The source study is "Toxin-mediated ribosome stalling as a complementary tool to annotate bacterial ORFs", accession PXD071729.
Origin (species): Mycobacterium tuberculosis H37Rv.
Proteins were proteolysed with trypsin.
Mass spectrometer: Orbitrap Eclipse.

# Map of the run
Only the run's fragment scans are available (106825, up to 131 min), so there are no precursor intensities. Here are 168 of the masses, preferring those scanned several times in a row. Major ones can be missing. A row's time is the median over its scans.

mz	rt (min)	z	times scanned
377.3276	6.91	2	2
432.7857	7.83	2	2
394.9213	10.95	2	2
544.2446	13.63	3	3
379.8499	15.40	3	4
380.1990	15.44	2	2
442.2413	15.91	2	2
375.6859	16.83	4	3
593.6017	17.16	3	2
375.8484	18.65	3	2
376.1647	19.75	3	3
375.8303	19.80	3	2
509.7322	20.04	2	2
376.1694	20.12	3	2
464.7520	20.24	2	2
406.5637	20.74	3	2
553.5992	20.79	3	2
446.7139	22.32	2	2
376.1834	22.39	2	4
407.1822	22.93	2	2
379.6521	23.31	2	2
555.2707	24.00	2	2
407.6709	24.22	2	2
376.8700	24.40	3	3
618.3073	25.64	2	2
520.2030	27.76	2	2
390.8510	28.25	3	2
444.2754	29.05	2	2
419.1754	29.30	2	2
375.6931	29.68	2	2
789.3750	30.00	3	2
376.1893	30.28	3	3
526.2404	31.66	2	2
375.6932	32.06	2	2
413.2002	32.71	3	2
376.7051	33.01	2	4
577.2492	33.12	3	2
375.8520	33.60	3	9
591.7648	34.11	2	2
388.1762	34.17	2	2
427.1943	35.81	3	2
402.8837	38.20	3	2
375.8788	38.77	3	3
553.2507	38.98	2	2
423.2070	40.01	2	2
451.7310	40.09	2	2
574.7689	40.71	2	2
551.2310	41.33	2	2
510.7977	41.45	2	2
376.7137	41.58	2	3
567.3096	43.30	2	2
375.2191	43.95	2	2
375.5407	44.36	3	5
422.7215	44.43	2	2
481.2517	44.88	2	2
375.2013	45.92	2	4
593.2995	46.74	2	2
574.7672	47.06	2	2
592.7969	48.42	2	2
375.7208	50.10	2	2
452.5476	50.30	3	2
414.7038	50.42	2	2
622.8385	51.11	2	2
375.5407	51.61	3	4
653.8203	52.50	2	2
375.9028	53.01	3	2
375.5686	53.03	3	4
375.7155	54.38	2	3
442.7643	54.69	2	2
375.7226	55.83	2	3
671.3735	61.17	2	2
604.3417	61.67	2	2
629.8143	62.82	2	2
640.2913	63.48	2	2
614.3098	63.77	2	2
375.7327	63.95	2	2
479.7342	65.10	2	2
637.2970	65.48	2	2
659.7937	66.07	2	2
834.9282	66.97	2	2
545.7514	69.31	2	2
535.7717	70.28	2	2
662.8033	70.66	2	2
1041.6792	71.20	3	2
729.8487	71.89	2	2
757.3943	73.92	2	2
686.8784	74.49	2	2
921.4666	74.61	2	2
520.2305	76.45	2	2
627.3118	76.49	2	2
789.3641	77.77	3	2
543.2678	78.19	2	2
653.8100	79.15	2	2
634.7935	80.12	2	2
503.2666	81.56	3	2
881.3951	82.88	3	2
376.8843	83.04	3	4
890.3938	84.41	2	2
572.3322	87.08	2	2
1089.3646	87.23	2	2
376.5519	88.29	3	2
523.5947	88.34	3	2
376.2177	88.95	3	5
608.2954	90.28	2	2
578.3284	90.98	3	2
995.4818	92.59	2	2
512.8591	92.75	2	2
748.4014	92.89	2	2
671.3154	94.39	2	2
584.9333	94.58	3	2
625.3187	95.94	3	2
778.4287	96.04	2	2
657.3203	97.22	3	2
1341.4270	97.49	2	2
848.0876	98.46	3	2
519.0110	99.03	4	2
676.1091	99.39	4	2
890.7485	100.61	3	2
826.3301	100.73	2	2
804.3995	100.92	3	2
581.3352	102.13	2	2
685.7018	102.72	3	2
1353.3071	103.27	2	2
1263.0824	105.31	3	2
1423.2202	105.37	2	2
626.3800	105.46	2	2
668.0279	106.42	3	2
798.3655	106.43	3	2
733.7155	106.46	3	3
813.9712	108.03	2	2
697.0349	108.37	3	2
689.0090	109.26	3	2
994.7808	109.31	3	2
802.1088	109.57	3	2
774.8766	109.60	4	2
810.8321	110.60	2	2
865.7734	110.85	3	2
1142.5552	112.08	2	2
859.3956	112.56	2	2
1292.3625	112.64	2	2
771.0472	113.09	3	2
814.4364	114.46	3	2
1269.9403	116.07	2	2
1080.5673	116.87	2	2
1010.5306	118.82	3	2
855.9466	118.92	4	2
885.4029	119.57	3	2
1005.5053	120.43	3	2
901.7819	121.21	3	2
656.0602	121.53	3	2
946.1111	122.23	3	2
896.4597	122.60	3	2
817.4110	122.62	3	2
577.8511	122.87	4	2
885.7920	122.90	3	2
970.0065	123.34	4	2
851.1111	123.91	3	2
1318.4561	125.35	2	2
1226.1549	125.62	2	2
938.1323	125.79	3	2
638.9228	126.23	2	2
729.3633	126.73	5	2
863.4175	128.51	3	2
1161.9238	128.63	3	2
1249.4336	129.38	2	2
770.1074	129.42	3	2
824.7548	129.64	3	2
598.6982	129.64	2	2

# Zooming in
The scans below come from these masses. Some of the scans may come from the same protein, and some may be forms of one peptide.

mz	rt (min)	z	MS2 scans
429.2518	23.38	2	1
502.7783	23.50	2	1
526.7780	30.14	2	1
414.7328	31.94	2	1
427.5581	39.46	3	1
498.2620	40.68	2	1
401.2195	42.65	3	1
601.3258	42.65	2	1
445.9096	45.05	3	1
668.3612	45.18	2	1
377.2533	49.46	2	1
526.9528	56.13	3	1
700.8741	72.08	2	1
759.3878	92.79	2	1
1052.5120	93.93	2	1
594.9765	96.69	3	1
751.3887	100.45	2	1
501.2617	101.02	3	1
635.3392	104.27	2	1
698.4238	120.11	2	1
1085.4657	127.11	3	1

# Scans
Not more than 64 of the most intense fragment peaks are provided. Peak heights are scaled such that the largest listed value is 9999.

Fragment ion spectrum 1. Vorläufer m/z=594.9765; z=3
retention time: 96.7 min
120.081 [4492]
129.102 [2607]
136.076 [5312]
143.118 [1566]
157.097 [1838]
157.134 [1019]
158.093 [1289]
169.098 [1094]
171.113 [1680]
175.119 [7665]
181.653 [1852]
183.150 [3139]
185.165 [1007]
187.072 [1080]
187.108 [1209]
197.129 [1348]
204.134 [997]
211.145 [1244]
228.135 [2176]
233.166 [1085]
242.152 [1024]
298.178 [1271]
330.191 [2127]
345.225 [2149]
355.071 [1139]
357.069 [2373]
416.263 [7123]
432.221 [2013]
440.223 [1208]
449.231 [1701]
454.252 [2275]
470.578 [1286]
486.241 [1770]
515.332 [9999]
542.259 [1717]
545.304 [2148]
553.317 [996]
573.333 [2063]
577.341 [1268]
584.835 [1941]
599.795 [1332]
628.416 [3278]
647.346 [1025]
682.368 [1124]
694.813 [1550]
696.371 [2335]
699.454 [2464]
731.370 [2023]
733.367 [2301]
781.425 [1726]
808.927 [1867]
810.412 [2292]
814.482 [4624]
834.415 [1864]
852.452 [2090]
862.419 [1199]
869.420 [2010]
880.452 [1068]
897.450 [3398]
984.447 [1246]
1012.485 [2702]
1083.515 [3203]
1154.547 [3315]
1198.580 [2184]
Putative peptide: VGAFPISVDSGALDHAAR, secure
From: Trehalose-6-phosphate synthase (otsA, P9WN11)
Peak annotations: 175.119 y1, 120.081 imm F, 897.450 y9, 1012.485 y10, 129.102 a2, 810.412 y8, 454.252 y4, 1198.580 y12, 228.135 b3, 157.097 b2, 449.231 y9++, 599.795 y12++, 158.093 y1-NH3, 298.178 PIS internal, 440.223 y9-H2O++, 682.368 y6, 242.152 GAL internal
Probably co-isolated: APLLRDDAVTC(cam)GLIDR [z=3] - 169.098 b2, 573.333 y5, 733.367 y6, 781.425 b7, 834.415 y7, 852.452 b8

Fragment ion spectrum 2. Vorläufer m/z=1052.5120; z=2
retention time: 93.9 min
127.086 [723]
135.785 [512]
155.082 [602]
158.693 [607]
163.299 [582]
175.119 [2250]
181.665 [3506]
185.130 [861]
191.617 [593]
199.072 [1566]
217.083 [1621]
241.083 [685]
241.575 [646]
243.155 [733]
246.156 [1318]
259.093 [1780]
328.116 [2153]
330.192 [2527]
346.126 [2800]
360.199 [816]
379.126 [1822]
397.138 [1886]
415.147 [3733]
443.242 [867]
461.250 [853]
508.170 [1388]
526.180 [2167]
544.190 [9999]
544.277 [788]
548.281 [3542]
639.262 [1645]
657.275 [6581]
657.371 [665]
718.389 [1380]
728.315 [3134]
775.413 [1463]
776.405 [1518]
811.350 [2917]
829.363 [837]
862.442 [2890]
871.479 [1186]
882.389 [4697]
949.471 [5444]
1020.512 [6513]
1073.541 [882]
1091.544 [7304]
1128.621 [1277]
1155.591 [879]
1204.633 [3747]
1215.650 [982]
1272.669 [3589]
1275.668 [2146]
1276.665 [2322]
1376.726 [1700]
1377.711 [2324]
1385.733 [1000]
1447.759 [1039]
Putative peptide: (pyro)-QSSEELATALAASSGGISTNAR, secure
From: HTH-type transcriptional regulator MmpR5 (mmpR5, I6Y8F7)
Peak annotations: 544.190 b5, 1091.544 y12, 657.275 b6, 1020.512 y11, 949.471 y10, 882.389 b9-H2O, 1204.633 y13, 415.147 b4, 548.281 y5, 728.315 b7, 811.350 b8-H2O, 862.442 y9, 346.126 SEE internal, 1276.665 y14 iso1, 175.119 y1, 526.180 b5-H2O, 328.116 SEE-H2O internal, 1275.668 y14, 397.138 b4-H2O, 259.093 EE internal, 1376.726 y15, 639.262 b6-H2O, 217.083 SE internal, 199.072 b2, 775.413 y8, 718.389 y7, 246.156 y2, 1447.759 y16, 1073.541 y12-H2O, 443.242 y4-H2O, 185.130 LA internal, 461.250 y4, 829.363 b8, 360.199 y3, 241.083 EE-H2O internal

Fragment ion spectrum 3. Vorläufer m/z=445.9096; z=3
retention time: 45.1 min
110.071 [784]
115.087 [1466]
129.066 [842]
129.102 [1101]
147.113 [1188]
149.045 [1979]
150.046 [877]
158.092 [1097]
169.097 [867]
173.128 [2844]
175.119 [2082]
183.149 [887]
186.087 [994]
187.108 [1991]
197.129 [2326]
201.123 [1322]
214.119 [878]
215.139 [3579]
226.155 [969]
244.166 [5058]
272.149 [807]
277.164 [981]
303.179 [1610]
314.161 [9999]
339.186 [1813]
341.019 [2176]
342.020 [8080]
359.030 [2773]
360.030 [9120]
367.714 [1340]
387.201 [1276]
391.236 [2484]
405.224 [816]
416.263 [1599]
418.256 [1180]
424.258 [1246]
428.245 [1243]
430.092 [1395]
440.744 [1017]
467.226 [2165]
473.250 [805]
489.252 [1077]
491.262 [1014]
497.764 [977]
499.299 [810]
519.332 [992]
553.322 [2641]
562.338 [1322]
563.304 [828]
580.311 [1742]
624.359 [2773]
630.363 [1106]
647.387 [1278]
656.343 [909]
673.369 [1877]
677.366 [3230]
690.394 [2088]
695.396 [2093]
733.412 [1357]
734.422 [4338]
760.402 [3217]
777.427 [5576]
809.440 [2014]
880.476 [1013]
Putative peptide: EIVNANAAHLQR, secure
From: Isoniazid-induced protein IniA (iniA, P9WJ99)
Peak annotations: 215.139 a2, 624.359 y5, 553.322 y4, 695.396 y6, 175.119 y1, 809.440 y7, 303.179 y2, 416.263 y3, 158.092 y1-NH3, 489.252 y9-NH3++, 440.744 y8++, 880.476 y8, 277.164 y4++, 497.764 y9++, 405.224 y7++, 110.071 imm H

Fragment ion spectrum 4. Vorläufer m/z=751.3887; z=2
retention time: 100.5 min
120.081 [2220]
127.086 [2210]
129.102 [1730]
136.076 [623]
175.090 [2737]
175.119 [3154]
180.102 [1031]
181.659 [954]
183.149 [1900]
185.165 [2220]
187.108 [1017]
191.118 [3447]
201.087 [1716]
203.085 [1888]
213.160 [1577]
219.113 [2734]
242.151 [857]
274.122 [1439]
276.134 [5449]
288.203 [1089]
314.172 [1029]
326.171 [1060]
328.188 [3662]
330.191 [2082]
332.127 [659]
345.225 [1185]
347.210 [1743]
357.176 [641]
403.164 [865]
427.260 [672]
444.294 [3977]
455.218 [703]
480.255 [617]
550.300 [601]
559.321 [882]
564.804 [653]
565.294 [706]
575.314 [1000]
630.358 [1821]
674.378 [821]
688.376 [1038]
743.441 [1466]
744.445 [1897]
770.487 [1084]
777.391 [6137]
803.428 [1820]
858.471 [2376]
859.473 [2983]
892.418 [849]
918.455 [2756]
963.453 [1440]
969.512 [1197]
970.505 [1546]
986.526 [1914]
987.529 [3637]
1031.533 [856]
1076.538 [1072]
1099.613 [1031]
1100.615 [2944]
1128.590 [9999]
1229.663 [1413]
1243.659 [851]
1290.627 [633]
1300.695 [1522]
Putative peptide: AMAELQDLADVGLR, secure
From: HTH-type transcriptional regulator MmpR5 (mmpR5, I6Y8F7)
Peak annotations: 444.294 y4, 175.119 y1, 175.090 a2, 858.471 y8, 986.526 y9, 203.085 b2, 630.358 y6, 743.441 y7, 274.122 b3, 345.225 y3, 288.203 y2, 1099.613 y10, 314.172 AEL internal, 559.321 y5, 403.164 b4, 332.127 MAE internal, 357.176 LQD internal

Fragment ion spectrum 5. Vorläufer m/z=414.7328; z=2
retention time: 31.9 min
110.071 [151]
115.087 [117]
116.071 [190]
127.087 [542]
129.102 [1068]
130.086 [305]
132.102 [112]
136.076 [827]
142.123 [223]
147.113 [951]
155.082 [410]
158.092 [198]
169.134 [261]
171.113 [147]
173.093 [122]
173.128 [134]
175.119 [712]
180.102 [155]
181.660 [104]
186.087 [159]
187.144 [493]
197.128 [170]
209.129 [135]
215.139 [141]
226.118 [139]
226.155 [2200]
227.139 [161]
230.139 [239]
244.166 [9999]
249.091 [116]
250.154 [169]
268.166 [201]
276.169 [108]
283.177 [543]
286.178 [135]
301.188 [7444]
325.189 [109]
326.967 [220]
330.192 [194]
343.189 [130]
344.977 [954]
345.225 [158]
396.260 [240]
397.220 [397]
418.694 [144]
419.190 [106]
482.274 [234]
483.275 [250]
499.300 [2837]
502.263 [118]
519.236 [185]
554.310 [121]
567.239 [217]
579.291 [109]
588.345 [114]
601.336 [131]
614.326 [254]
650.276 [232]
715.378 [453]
Putative peptide: ITDPQVR, secure
From: Isoniazid-induced protein IniA (iniA, P9WJ99)
Peak annotations: 499.300 y4, 175.119 y1, 187.144 a2, 715.378 y6, 614.326 y5, 482.274 y4-NH3, 158.092 y1-NH3, 197.128 b2-H2O, 250.154 y4++, 215.139 b2

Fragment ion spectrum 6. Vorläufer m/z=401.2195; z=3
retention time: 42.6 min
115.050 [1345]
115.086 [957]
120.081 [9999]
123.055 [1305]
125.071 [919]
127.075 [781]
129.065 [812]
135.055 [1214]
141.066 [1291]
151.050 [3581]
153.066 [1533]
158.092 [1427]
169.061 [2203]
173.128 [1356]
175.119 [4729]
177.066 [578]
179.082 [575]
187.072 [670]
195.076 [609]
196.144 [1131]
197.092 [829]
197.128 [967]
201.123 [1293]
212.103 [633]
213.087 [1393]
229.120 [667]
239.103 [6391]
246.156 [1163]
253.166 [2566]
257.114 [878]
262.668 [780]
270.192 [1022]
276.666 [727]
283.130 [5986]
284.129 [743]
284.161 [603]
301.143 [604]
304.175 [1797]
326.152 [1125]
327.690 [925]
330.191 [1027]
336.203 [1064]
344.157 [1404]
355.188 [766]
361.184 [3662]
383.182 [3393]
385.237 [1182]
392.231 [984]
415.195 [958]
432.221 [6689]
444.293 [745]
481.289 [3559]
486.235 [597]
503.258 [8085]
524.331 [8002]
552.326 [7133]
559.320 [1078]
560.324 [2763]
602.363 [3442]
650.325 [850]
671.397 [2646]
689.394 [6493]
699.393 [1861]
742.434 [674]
Putative peptide: LRPNAFAAGER, secure
From: HTH-type transcriptional regulator MmpR5 (mmpR5, I6Y8F7)
Peak annotations: 120.081 imm F, 503.258 y5, 524.331 a5, 552.326 b5, 432.221 y4, 175.119 y1, 361.184 y3, 481.289 b4, 671.397 a6, 253.166 b2-NH3, 169.061 GE-H2O internal, 699.393 b6, 158.092 y1-NH3, 344.157 y3-NH3, 270.192 b2, 415.195 y4-NH3, 650.325 y6, 129.065 AG internal, 276.666 b5++, 187.072 GE internal, 212.103 PN internal, 486.235 y5-NH3

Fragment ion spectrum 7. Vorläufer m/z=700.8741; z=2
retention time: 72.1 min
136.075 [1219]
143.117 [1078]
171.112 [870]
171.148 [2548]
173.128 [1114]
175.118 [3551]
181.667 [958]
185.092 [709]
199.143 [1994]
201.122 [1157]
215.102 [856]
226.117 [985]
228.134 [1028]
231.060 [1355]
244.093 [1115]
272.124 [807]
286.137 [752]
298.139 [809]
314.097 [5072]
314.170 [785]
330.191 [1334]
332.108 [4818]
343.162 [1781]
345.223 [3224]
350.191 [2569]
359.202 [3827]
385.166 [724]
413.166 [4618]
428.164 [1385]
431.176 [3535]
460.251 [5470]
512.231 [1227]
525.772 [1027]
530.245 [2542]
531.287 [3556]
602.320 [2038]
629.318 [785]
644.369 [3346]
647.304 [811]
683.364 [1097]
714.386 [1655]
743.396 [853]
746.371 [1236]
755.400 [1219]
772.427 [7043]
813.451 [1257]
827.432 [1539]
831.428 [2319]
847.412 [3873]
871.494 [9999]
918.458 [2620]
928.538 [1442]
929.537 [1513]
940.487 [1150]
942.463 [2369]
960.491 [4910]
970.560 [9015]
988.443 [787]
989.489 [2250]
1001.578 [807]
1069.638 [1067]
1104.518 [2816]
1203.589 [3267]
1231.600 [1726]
Putative peptide: DDTVVVQLATPSR, secure
From: Trehalose-6-phosphate synthase (otsA, P9WN11)
Peak annotations: 871.494 y8, 970.560 y9, 772.427 y7, 460.251 y4, 314.097 b3-H2O, 332.108 b3, 413.166 b4-H2O, 359.202 y3, 531.287 y5, 175.118 y1, 431.176 b4, 644.369 y6, 530.245 b5, 231.060 b2, 512.231 b5-H2O, 755.400 y7-NH3, 201.122 TV internal, 173.128 TV-CO internal, 1069.638 y10, 228.134 VQ internal, 629.318 b6, 286.137 TPS internal, 185.092 PS internal
Probably co-isolated: VVVDASGNESIGVR [z=2] - 199.143 b2, 831.428 y8, 918.458 y9, 1104.518 y11, 1203.589 y12

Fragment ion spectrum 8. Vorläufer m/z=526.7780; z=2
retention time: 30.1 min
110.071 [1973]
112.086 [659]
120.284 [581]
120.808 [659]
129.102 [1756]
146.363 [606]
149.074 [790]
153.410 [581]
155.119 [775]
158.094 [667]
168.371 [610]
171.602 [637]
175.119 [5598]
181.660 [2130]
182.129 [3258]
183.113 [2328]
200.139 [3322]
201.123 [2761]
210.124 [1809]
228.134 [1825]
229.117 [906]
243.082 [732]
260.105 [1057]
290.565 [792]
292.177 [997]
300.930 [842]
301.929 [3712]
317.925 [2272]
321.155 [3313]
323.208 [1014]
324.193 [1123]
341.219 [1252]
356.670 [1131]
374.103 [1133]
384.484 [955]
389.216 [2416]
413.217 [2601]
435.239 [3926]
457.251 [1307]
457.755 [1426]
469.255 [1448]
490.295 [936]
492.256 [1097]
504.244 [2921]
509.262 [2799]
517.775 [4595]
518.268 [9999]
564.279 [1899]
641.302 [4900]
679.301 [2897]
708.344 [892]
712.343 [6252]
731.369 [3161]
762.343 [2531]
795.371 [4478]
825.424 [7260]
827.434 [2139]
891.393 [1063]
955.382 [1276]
Putative peptide: QVLAHDVDR, secure
From: Trehalose-6-phosphate synthase (otsA, P9WN11)
Peak annotations: 518.268 parent-NH3++, 825.424 y7, 712.343 y6, 175.119 y1, 641.302 y5, 517.775 parent-H2O++, 200.139 a2, 321.155 y5++, 504.244 y4, 413.217 y7++, 389.216 y3, 110.071 imm H, 228.134 b2, 210.124 b2-H2O, 341.219 b3, 356.670 y6++, 324.193 b3-NH3, 323.208 b3-H2O, 158.094 y1-NH3, 112.086 imm R-NH3

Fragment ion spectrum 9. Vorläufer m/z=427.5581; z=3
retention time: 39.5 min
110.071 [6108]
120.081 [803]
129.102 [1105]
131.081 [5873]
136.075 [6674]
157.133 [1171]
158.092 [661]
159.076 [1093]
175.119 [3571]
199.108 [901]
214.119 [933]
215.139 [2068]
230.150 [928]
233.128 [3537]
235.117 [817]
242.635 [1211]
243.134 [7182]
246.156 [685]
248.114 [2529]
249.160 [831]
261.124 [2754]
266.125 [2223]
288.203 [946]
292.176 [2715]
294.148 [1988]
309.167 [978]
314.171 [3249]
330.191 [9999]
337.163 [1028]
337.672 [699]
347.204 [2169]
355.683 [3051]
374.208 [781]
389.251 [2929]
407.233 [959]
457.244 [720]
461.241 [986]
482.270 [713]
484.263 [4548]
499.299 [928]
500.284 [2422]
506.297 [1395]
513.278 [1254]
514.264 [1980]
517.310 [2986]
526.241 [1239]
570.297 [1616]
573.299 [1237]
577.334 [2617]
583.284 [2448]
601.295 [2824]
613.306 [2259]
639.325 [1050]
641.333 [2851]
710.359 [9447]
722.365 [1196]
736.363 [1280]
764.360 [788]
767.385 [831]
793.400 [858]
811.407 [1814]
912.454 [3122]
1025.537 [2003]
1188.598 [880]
Putative peptide: ERVESYQTLR, secure
From: Trehalose-6-phosphate synthase (otsA, P9WN11)
Peak annotations: 136.075 imm Y, 175.119 y1, 517.310 y4, 389.251 y3, 601.295 b5, 583.284 b5-H2O, 500.284 y4-NH3, 514.264 b4, 736.363 a6, 573.299 a5, 288.203 y2, 499.299 y4-H2O, 764.360 b6, 158.092 y1-NH3
Probably co-isolated: SAGAHPYLTTPEHTAR [z=4] - 159.076 b2, 246.156 y2, 347.204 y3, 484.263 y4, 613.306 y5, 710.359 y6, 811.407 y7, 912.454 y8, 1025.537 y9, 1188.598 y10

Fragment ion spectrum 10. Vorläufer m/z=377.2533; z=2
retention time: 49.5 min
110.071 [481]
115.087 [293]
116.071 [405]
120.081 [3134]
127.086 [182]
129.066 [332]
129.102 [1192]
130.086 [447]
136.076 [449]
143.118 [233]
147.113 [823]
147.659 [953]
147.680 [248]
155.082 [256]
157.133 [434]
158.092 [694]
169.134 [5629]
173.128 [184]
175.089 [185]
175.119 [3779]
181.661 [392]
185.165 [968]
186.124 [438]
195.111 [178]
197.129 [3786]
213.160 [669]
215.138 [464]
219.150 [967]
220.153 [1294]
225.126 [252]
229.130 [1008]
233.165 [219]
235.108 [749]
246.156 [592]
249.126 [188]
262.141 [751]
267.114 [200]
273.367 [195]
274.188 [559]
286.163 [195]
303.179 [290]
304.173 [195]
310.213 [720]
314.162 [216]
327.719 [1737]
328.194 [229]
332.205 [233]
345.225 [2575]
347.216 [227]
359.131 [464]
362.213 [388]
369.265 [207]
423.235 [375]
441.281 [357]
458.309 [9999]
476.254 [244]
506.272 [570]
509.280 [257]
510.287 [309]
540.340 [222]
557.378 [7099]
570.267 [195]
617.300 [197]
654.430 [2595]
Putative peptide: VPVIVAR, secure
From: Universal stress protein Rv2005c (Rv2005c, P9WLN1)
Peak annotations: 458.309 y4, 557.378 y5, 169.134 a2, 197.129 b2, 175.119 y1, 654.430 y6, 345.225 y3, 327.719 y6++, 229.130 y2-NH3, 185.165 VI-CO internal, 310.213 PVI internal, 158.092 y1-NH3, 213.160 VI internal, 246.156 y2, 441.281 y4-NH3, 328.194 y3-NH3

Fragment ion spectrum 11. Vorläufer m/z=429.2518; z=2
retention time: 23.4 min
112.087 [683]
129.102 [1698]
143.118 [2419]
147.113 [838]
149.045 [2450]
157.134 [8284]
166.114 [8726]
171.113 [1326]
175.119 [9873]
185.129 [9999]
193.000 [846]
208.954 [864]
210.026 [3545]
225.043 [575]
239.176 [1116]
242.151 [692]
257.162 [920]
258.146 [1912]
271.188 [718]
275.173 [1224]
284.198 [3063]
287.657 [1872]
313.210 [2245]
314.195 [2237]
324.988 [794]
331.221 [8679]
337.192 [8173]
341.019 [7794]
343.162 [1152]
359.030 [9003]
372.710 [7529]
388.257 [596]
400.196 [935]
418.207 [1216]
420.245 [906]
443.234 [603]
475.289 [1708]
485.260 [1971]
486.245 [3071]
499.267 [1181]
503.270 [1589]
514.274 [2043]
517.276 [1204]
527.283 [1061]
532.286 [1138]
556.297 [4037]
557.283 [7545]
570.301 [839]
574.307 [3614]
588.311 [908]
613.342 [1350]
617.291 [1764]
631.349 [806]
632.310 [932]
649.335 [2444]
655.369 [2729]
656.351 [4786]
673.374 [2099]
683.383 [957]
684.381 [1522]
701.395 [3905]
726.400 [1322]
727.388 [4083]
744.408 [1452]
Putative peptide: LAVAGDRR, secure
From: HTH-type transcriptional regulator MmpR5 (mmpR5, I6Y8F7)
Peak annotations: 185.129 b2, 175.119 y1, 331.221 y2, 157.134 a2, 337.192 y6++, 557.283 y5-NH3, 372.710 y7++, 656.351 y6-NH3, 727.388 y7-NH3, 556.297 y5-H2O, 574.307 y5, 486.245 y4-NH3, 284.198 b3, 655.369 y6-H2O, 143.118 AV-CO internal, 313.210 y2-H2O, 314.195 y2-NH3, 673.374 y6, 485.260 y4-H2O, 287.657 y5++, 503.270 y4, 744.408 y7, 171.113 AV internal, 726.400 y7-H2O, 343.162 VAGD internal, 527.283 b6, 683.383 b7, 400.196 AGDR internal, 420.245 parent-H2O++, 242.151 AVA internal, 112.087 imm R-NH3

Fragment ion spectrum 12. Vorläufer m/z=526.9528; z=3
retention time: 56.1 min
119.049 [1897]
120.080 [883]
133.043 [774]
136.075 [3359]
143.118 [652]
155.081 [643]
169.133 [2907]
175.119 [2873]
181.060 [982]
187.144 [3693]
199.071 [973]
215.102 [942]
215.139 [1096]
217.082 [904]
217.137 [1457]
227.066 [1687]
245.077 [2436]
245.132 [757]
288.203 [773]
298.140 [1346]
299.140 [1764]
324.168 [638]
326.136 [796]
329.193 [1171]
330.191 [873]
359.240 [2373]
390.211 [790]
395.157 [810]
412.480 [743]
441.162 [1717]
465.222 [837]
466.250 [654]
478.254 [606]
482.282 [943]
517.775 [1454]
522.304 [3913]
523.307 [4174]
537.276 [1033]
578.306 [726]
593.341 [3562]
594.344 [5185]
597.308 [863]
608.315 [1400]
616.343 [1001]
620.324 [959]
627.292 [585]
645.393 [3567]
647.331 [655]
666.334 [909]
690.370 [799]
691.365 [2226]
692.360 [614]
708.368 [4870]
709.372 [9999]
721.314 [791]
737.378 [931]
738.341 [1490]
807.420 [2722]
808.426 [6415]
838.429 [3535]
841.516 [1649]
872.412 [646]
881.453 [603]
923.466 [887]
Putative peptide: QAHQIC(cam)PVGAVVATK, probable
From: Isoniazid-induced protein IniA (iniA, P9WJ99)
Peak annotations: 645.393 y7, 841.516 y9, 738.341 b6, 465.222 b4, 721.314 b6-NH3, 133.043 imm C(cam), 578.306 b5
Probably co-isolated: EDVDAYALR [z=2] - 175.119 y1, 245.077 b2, 288.203 y2, 359.240 y3, 522.304 y4, 593.341 y5, 708.368 y6

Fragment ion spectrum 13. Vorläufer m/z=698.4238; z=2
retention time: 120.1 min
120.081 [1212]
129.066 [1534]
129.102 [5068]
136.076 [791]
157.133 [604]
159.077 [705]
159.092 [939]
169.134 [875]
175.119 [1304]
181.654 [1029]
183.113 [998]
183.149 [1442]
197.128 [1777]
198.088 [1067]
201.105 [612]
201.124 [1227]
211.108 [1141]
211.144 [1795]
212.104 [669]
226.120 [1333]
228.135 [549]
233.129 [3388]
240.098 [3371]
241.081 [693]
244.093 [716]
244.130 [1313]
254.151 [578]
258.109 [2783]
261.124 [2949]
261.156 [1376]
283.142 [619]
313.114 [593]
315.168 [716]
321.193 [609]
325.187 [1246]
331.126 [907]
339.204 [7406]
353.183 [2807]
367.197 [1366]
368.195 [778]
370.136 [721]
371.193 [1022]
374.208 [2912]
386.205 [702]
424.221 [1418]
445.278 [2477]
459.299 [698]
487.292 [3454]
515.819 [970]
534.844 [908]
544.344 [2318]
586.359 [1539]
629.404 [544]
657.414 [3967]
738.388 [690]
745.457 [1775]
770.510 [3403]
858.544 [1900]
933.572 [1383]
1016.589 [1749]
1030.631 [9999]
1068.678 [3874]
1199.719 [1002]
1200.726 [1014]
Putative peptide: VPMPIIAVSSLLR, probable
From: Isoniazid-induced protein IniA (iniA, P9WJ99)
Peak annotations: 1068.678 y10, 858.544 y8, 197.128 b2, 745.457 y7, 175.119 y1, 1200.726 y11 iso1, 1199.719 y11, 534.844 y10++, 169.134 a2

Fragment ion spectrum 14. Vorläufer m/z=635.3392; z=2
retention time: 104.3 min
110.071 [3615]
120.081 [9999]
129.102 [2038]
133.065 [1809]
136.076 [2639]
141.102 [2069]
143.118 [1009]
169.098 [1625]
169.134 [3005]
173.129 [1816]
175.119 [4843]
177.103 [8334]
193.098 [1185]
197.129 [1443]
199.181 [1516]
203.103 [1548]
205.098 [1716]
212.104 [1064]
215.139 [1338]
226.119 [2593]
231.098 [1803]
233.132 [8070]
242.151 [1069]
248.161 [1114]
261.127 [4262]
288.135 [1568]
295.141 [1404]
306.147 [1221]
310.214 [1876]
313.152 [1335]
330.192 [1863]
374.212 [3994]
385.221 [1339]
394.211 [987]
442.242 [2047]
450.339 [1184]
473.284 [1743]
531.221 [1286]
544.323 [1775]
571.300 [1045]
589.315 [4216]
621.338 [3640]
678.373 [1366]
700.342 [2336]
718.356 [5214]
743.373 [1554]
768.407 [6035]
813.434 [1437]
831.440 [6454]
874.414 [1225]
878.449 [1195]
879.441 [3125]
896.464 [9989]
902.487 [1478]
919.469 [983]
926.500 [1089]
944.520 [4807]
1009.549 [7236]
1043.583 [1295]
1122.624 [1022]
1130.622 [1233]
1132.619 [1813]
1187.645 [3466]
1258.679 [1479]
Putative peptide: M(ox)LIQFGFIER, secure
From: HTH-type transcriptional regulator MmpR5 (mmpR5, I6Y8F7)
Peak annotations: 120.081 imm F, 896.464 y7, 233.132 a2, 1009.549 y8, 768.407 y6, 175.119 y1, 261.127 b2, 374.212 b3, 621.338 y5, 879.441 y7-NH3, 310.214 b3-CH4SO, 197.129 b2-CH4SO, 878.449 y7-H2O, 1122.624 y9
Probably co-isolated: GFTENPAGSVLIEFGHTK [z=3] - 205.098 b2, 248.161 y2, 306.147 b3, 385.221 y3, 442.242 y4, 589.315 y5, 718.356 y6, 831.440 y7, 944.520 y8, 1130.622 y10, 1187.645 y11, 1258.679 y12

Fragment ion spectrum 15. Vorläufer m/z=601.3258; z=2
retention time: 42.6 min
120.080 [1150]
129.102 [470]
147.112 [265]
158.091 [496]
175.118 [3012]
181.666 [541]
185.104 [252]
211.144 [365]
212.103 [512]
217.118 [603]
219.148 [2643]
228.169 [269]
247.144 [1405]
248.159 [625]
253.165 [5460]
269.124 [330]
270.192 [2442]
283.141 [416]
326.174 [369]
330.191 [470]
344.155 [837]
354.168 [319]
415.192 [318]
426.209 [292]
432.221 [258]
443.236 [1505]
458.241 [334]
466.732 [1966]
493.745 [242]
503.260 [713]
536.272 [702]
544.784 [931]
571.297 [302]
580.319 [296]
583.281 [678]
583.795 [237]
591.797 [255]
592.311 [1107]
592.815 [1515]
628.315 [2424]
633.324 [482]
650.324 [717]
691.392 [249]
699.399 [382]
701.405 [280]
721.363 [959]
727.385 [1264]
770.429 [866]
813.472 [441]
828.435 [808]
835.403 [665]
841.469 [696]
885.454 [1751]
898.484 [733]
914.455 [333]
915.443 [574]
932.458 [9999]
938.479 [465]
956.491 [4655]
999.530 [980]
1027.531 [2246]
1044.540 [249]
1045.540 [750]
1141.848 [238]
The same neutral mass as scan 6, in a different charge state and at about the same time. The peaks in common include that scan's b2, b6, y1, y4, y5 and y6.
Putative peptide: LRPNAFAAGER, secure
From: HTH-type transcriptional regulator MmpR5 (mmpR5, I6Y8F7)
Peak annotations: 932.458 y9, 253.165 b2-NH3, 175.118 y1, 270.192 b2, 1027.531 b10, 466.732 y9++, 592.815 parent-NH3++, 120.080 imm F, 999.530 a10, 721.363 y7, 544.784 y10++, 770.429 b7, 344.155 y3-NH3, 898.484 b9, 650.324 y6, 503.260 y5, 536.272 y10-NH3++, 841.469 b8, 835.403 y8, 212.103 PN internal, 158.091 y1-NH3, 813.472 a8, 283.141 PNA internal, 699.399 b6, 914.455 y9-H2O, 415.192 y4-NH3, 432.221 y4
Probably co-isolated: FVAGTVGQPGNR [z=2] - 247.144 b2, 443.236 y4, 571.297 y5, 628.315 y6, 727.385 y7, 828.435 y8, 885.454 y9, 956.491 y10

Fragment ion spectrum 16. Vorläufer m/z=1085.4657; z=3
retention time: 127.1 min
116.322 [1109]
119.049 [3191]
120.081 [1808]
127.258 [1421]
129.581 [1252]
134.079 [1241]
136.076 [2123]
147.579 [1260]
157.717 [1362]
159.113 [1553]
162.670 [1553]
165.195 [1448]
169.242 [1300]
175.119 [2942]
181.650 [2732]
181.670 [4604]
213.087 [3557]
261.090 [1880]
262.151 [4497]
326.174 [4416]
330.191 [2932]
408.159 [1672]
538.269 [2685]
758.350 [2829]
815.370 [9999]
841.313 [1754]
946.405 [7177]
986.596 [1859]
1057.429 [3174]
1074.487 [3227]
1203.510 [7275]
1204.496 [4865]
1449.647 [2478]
Putative peptide: SVNDGVDQM(ox)GAEPDIMEFVEQMGGYFESR selected as M+1, uncertain; or SVNDGVDQMGAEPDIM(ox)EFVEQMGGYFESR selected as M+1, uncertain
Positional isomers that this scan does not fully resolve.
From: HTH-type transcriptional regulator MmpR5 (mmpR5, I6Y8F7)
Peak annotations (best match): 815.370 y7, 1203.510 y10, 946.405 y8, 262.151 y2, 326.174 PDI internal, 213.087 PD internal, 175.119 y1, 758.350 y6, 538.269 y4, 1449.647 y12, 136.076 imm Y, 261.090 ME internal, 120.081 imm F, 408.159 MEF internal, 159.113 a2

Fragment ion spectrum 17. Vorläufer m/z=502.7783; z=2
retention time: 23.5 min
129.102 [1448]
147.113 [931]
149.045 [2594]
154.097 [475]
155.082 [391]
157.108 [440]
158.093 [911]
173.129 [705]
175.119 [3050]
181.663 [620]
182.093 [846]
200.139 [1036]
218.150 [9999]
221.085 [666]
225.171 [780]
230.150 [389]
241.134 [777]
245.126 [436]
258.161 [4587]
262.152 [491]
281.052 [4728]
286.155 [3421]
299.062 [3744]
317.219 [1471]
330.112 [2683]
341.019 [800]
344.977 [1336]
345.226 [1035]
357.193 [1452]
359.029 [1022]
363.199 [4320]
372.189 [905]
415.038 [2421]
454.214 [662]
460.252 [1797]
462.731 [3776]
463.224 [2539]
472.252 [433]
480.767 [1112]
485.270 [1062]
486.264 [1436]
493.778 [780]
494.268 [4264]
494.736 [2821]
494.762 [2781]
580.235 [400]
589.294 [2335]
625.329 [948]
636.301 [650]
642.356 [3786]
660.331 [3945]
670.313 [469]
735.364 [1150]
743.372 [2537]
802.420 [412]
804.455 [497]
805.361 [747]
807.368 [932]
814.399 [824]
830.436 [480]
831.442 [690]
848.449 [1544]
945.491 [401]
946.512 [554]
Putative peptide: RLVGTDTSR, secure
From: Trehalose-6-phosphate synthase (otsA, P9WN11)
Peak annotations: 363.199 y3, 494.268 parent-NH3++, 642.356 b6, 175.119 y1, 848.449 y8, 735.364 y7, 625.329 b6-NH3, 158.093 y1-NH3, 493.778 parent-H2O++, 636.301 y6, 262.152 y2, 830.436 b8, 157.108 y1-H2O, 245.126 y2-NH3
Probably co-isolated: QAM(ox)AEDAVR [z=2] - 345.226 y3, 460.252 y4, 589.294 y5, 660.331 y6, 807.368 y7

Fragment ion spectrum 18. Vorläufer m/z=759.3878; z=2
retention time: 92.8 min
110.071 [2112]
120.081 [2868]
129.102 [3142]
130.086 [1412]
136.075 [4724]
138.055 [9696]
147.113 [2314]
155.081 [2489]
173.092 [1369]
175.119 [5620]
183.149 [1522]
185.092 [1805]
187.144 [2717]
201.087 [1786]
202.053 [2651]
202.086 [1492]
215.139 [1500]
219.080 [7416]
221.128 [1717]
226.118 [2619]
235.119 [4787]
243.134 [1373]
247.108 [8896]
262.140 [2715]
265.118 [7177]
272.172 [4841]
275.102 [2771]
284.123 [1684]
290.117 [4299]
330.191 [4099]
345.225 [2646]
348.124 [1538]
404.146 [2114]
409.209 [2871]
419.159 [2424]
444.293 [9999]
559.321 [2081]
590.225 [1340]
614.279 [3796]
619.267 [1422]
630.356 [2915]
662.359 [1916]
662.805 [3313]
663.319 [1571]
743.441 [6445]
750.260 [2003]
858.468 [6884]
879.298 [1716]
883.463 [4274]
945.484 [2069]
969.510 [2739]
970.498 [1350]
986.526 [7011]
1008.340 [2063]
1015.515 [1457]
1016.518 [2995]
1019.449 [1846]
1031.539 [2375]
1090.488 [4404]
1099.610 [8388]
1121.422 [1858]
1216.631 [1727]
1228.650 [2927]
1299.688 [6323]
Compared with scan 4, the neutral mass is about 16.00 Da heavier. Shared peaks include scan 4's y3, y4, y5, y6, y7, y8, y9 and y10. Moved by the same mass: scan 4's b2 to 219.080, b3 to 290.117, b4 to 419.159.
Putative peptide: AM(ox)AELQDLADVGLR, secure
From: HTH-type transcriptional regulator MmpR5 (mmpR5, I6Y8F7)
Peak annotations: 444.293 y4, 1099.610 y10, 219.080 b2, 986.526 y9, 858.468 y8, 743.441 y7, 1299.688 y12, 175.119 y1, 290.117 b3, 1228.650 y11, 630.356 y6, 345.225 y3, 226.118 b3-CH4SO, 155.081 b2-CH4SO, 419.159 b4, 559.321 y5, 348.124 M(ox)AE internal

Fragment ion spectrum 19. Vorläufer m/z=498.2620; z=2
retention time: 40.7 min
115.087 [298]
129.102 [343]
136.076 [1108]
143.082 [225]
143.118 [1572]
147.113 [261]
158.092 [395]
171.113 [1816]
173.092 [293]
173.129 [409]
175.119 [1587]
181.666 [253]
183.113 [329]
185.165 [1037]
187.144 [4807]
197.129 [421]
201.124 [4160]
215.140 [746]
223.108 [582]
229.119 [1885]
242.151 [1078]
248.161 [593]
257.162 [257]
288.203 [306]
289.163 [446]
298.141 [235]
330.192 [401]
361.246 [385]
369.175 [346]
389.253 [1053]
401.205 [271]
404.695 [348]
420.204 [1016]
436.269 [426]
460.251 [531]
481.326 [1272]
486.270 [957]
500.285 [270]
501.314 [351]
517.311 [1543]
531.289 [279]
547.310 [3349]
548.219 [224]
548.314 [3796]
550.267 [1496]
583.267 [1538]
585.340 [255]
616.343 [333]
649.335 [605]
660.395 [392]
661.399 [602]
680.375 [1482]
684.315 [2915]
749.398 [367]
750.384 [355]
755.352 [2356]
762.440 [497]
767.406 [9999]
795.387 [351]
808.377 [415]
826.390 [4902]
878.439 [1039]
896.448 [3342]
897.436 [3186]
Relative to scan 9, this peptide measures about 285.14 Da lighter. The peaks in common include scan 9's y1, y2, y3 and y4. Moved by the same mass: scan 9's b4 to 229.119 (b2 here).
Putative peptide: VESYQTLR, secure
From: Trehalose-6-phosphate synthase (otsA, P9WN11)
Peak annotations: 767.406 y6, 201.124 a2, 896.448 y7, 229.119 b2, 175.119 y1, 517.311 y4, 680.375 y5, 136.076 imm Y, 389.253 y3, 878.439 y7-H2O, 158.092 y1-NH3, 749.398 y6-H2O, 750.384 y6-NH3, 288.203 y2, 500.285 y4-NH3, 298.141 b3-H2O
Probably co-isolated: VAAATYMGGR [z=2] - 171.113 b2, 242.151 b3, 289.163 y3, 420.204 y4, 583.267 y5, 684.315 y6, 755.352 y7, 826.390 y8

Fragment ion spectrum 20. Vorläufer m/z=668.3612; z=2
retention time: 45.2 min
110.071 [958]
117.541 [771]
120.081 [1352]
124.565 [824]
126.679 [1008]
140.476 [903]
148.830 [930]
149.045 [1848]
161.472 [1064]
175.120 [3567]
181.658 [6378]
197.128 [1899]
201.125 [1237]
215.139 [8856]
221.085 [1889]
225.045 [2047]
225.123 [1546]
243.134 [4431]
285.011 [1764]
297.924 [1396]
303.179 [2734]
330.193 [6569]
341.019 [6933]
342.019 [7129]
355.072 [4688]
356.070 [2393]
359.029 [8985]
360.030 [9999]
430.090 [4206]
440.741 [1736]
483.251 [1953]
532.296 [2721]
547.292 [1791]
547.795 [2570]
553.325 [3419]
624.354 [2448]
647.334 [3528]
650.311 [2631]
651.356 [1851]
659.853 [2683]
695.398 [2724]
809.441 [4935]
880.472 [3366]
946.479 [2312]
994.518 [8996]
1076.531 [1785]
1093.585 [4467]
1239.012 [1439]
Same neutral mass as scan 3, at another charge and at about the same time. Shared peaks include that scan's y1, y2, y4, y5, y6, y7, y8 and y8++.
Putative peptide: EIVNANAAHLQR, secure
From: Isoniazid-induced protein IniA (iniA, P9WJ99)
Peak annotations: 994.518 y9, 215.139 a2, 809.441 y7, 1093.585 y10, 243.134 b2, 175.120 y1, 553.325 y4, 880.472 y8, 303.179 y2, 695.398 y6, 659.853 parent-NH3++, 624.354 y5, 547.292 y10++, 440.741 y8++, 225.123 b2-H2O, 110.071 imm H

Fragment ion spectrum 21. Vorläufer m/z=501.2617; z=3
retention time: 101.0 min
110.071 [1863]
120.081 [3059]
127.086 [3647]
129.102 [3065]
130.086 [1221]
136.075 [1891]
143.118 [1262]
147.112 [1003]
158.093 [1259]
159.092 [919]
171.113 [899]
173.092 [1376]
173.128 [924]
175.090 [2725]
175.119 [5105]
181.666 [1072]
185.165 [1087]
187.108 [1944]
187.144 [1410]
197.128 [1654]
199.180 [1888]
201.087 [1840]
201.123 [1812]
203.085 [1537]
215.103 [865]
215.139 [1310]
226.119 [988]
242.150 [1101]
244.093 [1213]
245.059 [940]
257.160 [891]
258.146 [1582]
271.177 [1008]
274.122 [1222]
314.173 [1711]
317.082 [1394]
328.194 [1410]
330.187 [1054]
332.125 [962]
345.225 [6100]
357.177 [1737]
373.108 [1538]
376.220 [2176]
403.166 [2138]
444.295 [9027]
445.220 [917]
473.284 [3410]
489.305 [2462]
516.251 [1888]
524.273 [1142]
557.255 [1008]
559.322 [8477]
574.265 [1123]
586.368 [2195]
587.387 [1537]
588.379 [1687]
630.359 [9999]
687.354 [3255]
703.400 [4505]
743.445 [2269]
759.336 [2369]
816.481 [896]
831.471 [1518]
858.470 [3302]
Same neutral mass as scan 4, in a different charge state. Shared peaks include scan 4's b4, y1, y3, y4, y5, y6, y7 and y8.
Putative peptide: AMAELQDLADVGLR, secure
From: HTH-type transcriptional regulator MmpR5 (mmpR5, I6Y8F7)
Peak annotations: 630.359 y6, 444.295 y4, 559.322 y5, 345.225 y3, 175.119 y1, 858.470 y8, 175.090 a2, 759.336 b7, 743.445 y7, 403.166 b4, 187.108 DV-CO internal, 516.251 b5, 201.087 AE internal, 357.177 LQD internal, 314.173 AEL internal, 203.085 b2, 173.092 AE-CO internal, 143.118 GL-CO internal, 158.093 y1-NH3, 274.122 b3, 244.093 QD internal, 242.150 LQ internal, 271.177 y2-NH3, 171.113 GL internal, 215.103 DV internal
Probably co-isolated: MNKAELIDVLTQK [z=3] - 147.112 y1, 376.220 y3, 489.305 y4, 574.265 b5, 687.354 b6, 703.400 y6, 816.481 y7

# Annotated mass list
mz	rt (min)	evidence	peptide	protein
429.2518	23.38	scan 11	LAVAGDRR	mmpR5
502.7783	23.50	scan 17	RLVGTDTSR	otsA
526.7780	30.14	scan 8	QVLAHDVDR	otsA
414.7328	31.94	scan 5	ITDPQVR	iniA
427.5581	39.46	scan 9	ERVESYQTLR	otsA
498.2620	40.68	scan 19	VESYQTLR	otsA
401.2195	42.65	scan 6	LRPNAFAAGER	mmpR5
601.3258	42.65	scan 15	LRPNAFAAGER	mmpR5
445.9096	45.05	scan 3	EIVNANAAHLQR	iniA
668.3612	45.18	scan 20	EIVNANAAHLQR	iniA
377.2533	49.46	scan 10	VPVIVAR	Rv2005c
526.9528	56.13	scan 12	QAHQIC(cam)PVGAVVATK	iniA
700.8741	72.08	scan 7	DDTVVVQLATPSR	otsA
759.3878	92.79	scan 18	AM(ox)AELQDLADVGLR	mmpR5
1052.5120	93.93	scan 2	(pyro)-QSSEELATALAASSGGISTNAR	mmpR5
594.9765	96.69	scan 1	VGAFPISVDSGALDHAAR	otsA
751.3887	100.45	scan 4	AMAELQDLADVGLR	mmpR5
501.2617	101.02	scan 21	AMAELQDLADVGLR	mmpR5
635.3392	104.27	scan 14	M(ox)LIQFGFIER	mmpR5
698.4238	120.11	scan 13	VPMPIIAVSSLLR	iniA
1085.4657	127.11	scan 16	SVNDGVDQM(ox)GAEPDIMEFVEQMGGYFESR selected as M+1 (site uncertain)	mmpR5

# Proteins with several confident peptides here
- Scans 1, 7, 8, 9, 17 and 19: 6 peptides of Trehalose-6-phosphate synthase (otsA, P9WN11). These scans cover residues 231-239, 260-277, 330-352 and 474-482 of its 500 residues.
- Scans 2, 4, 6, 11, 14, 15, 16, 18 and 21: 6 peptides of HTH-type transcriptional regulator MmpR5 (mmpR5, I6Y8F7). These scans cover residues 2-30, 51-90, 95-105 and 110-123 of its 165 residues.
- Scans 3, 5, 12, 13 and 20: 4 peptides of Isoniazid-induced protein IniA (iniA, P9WJ99). These scans cover residues 66-72, 220-234, 243-254 and 257-269 of its 640 residues.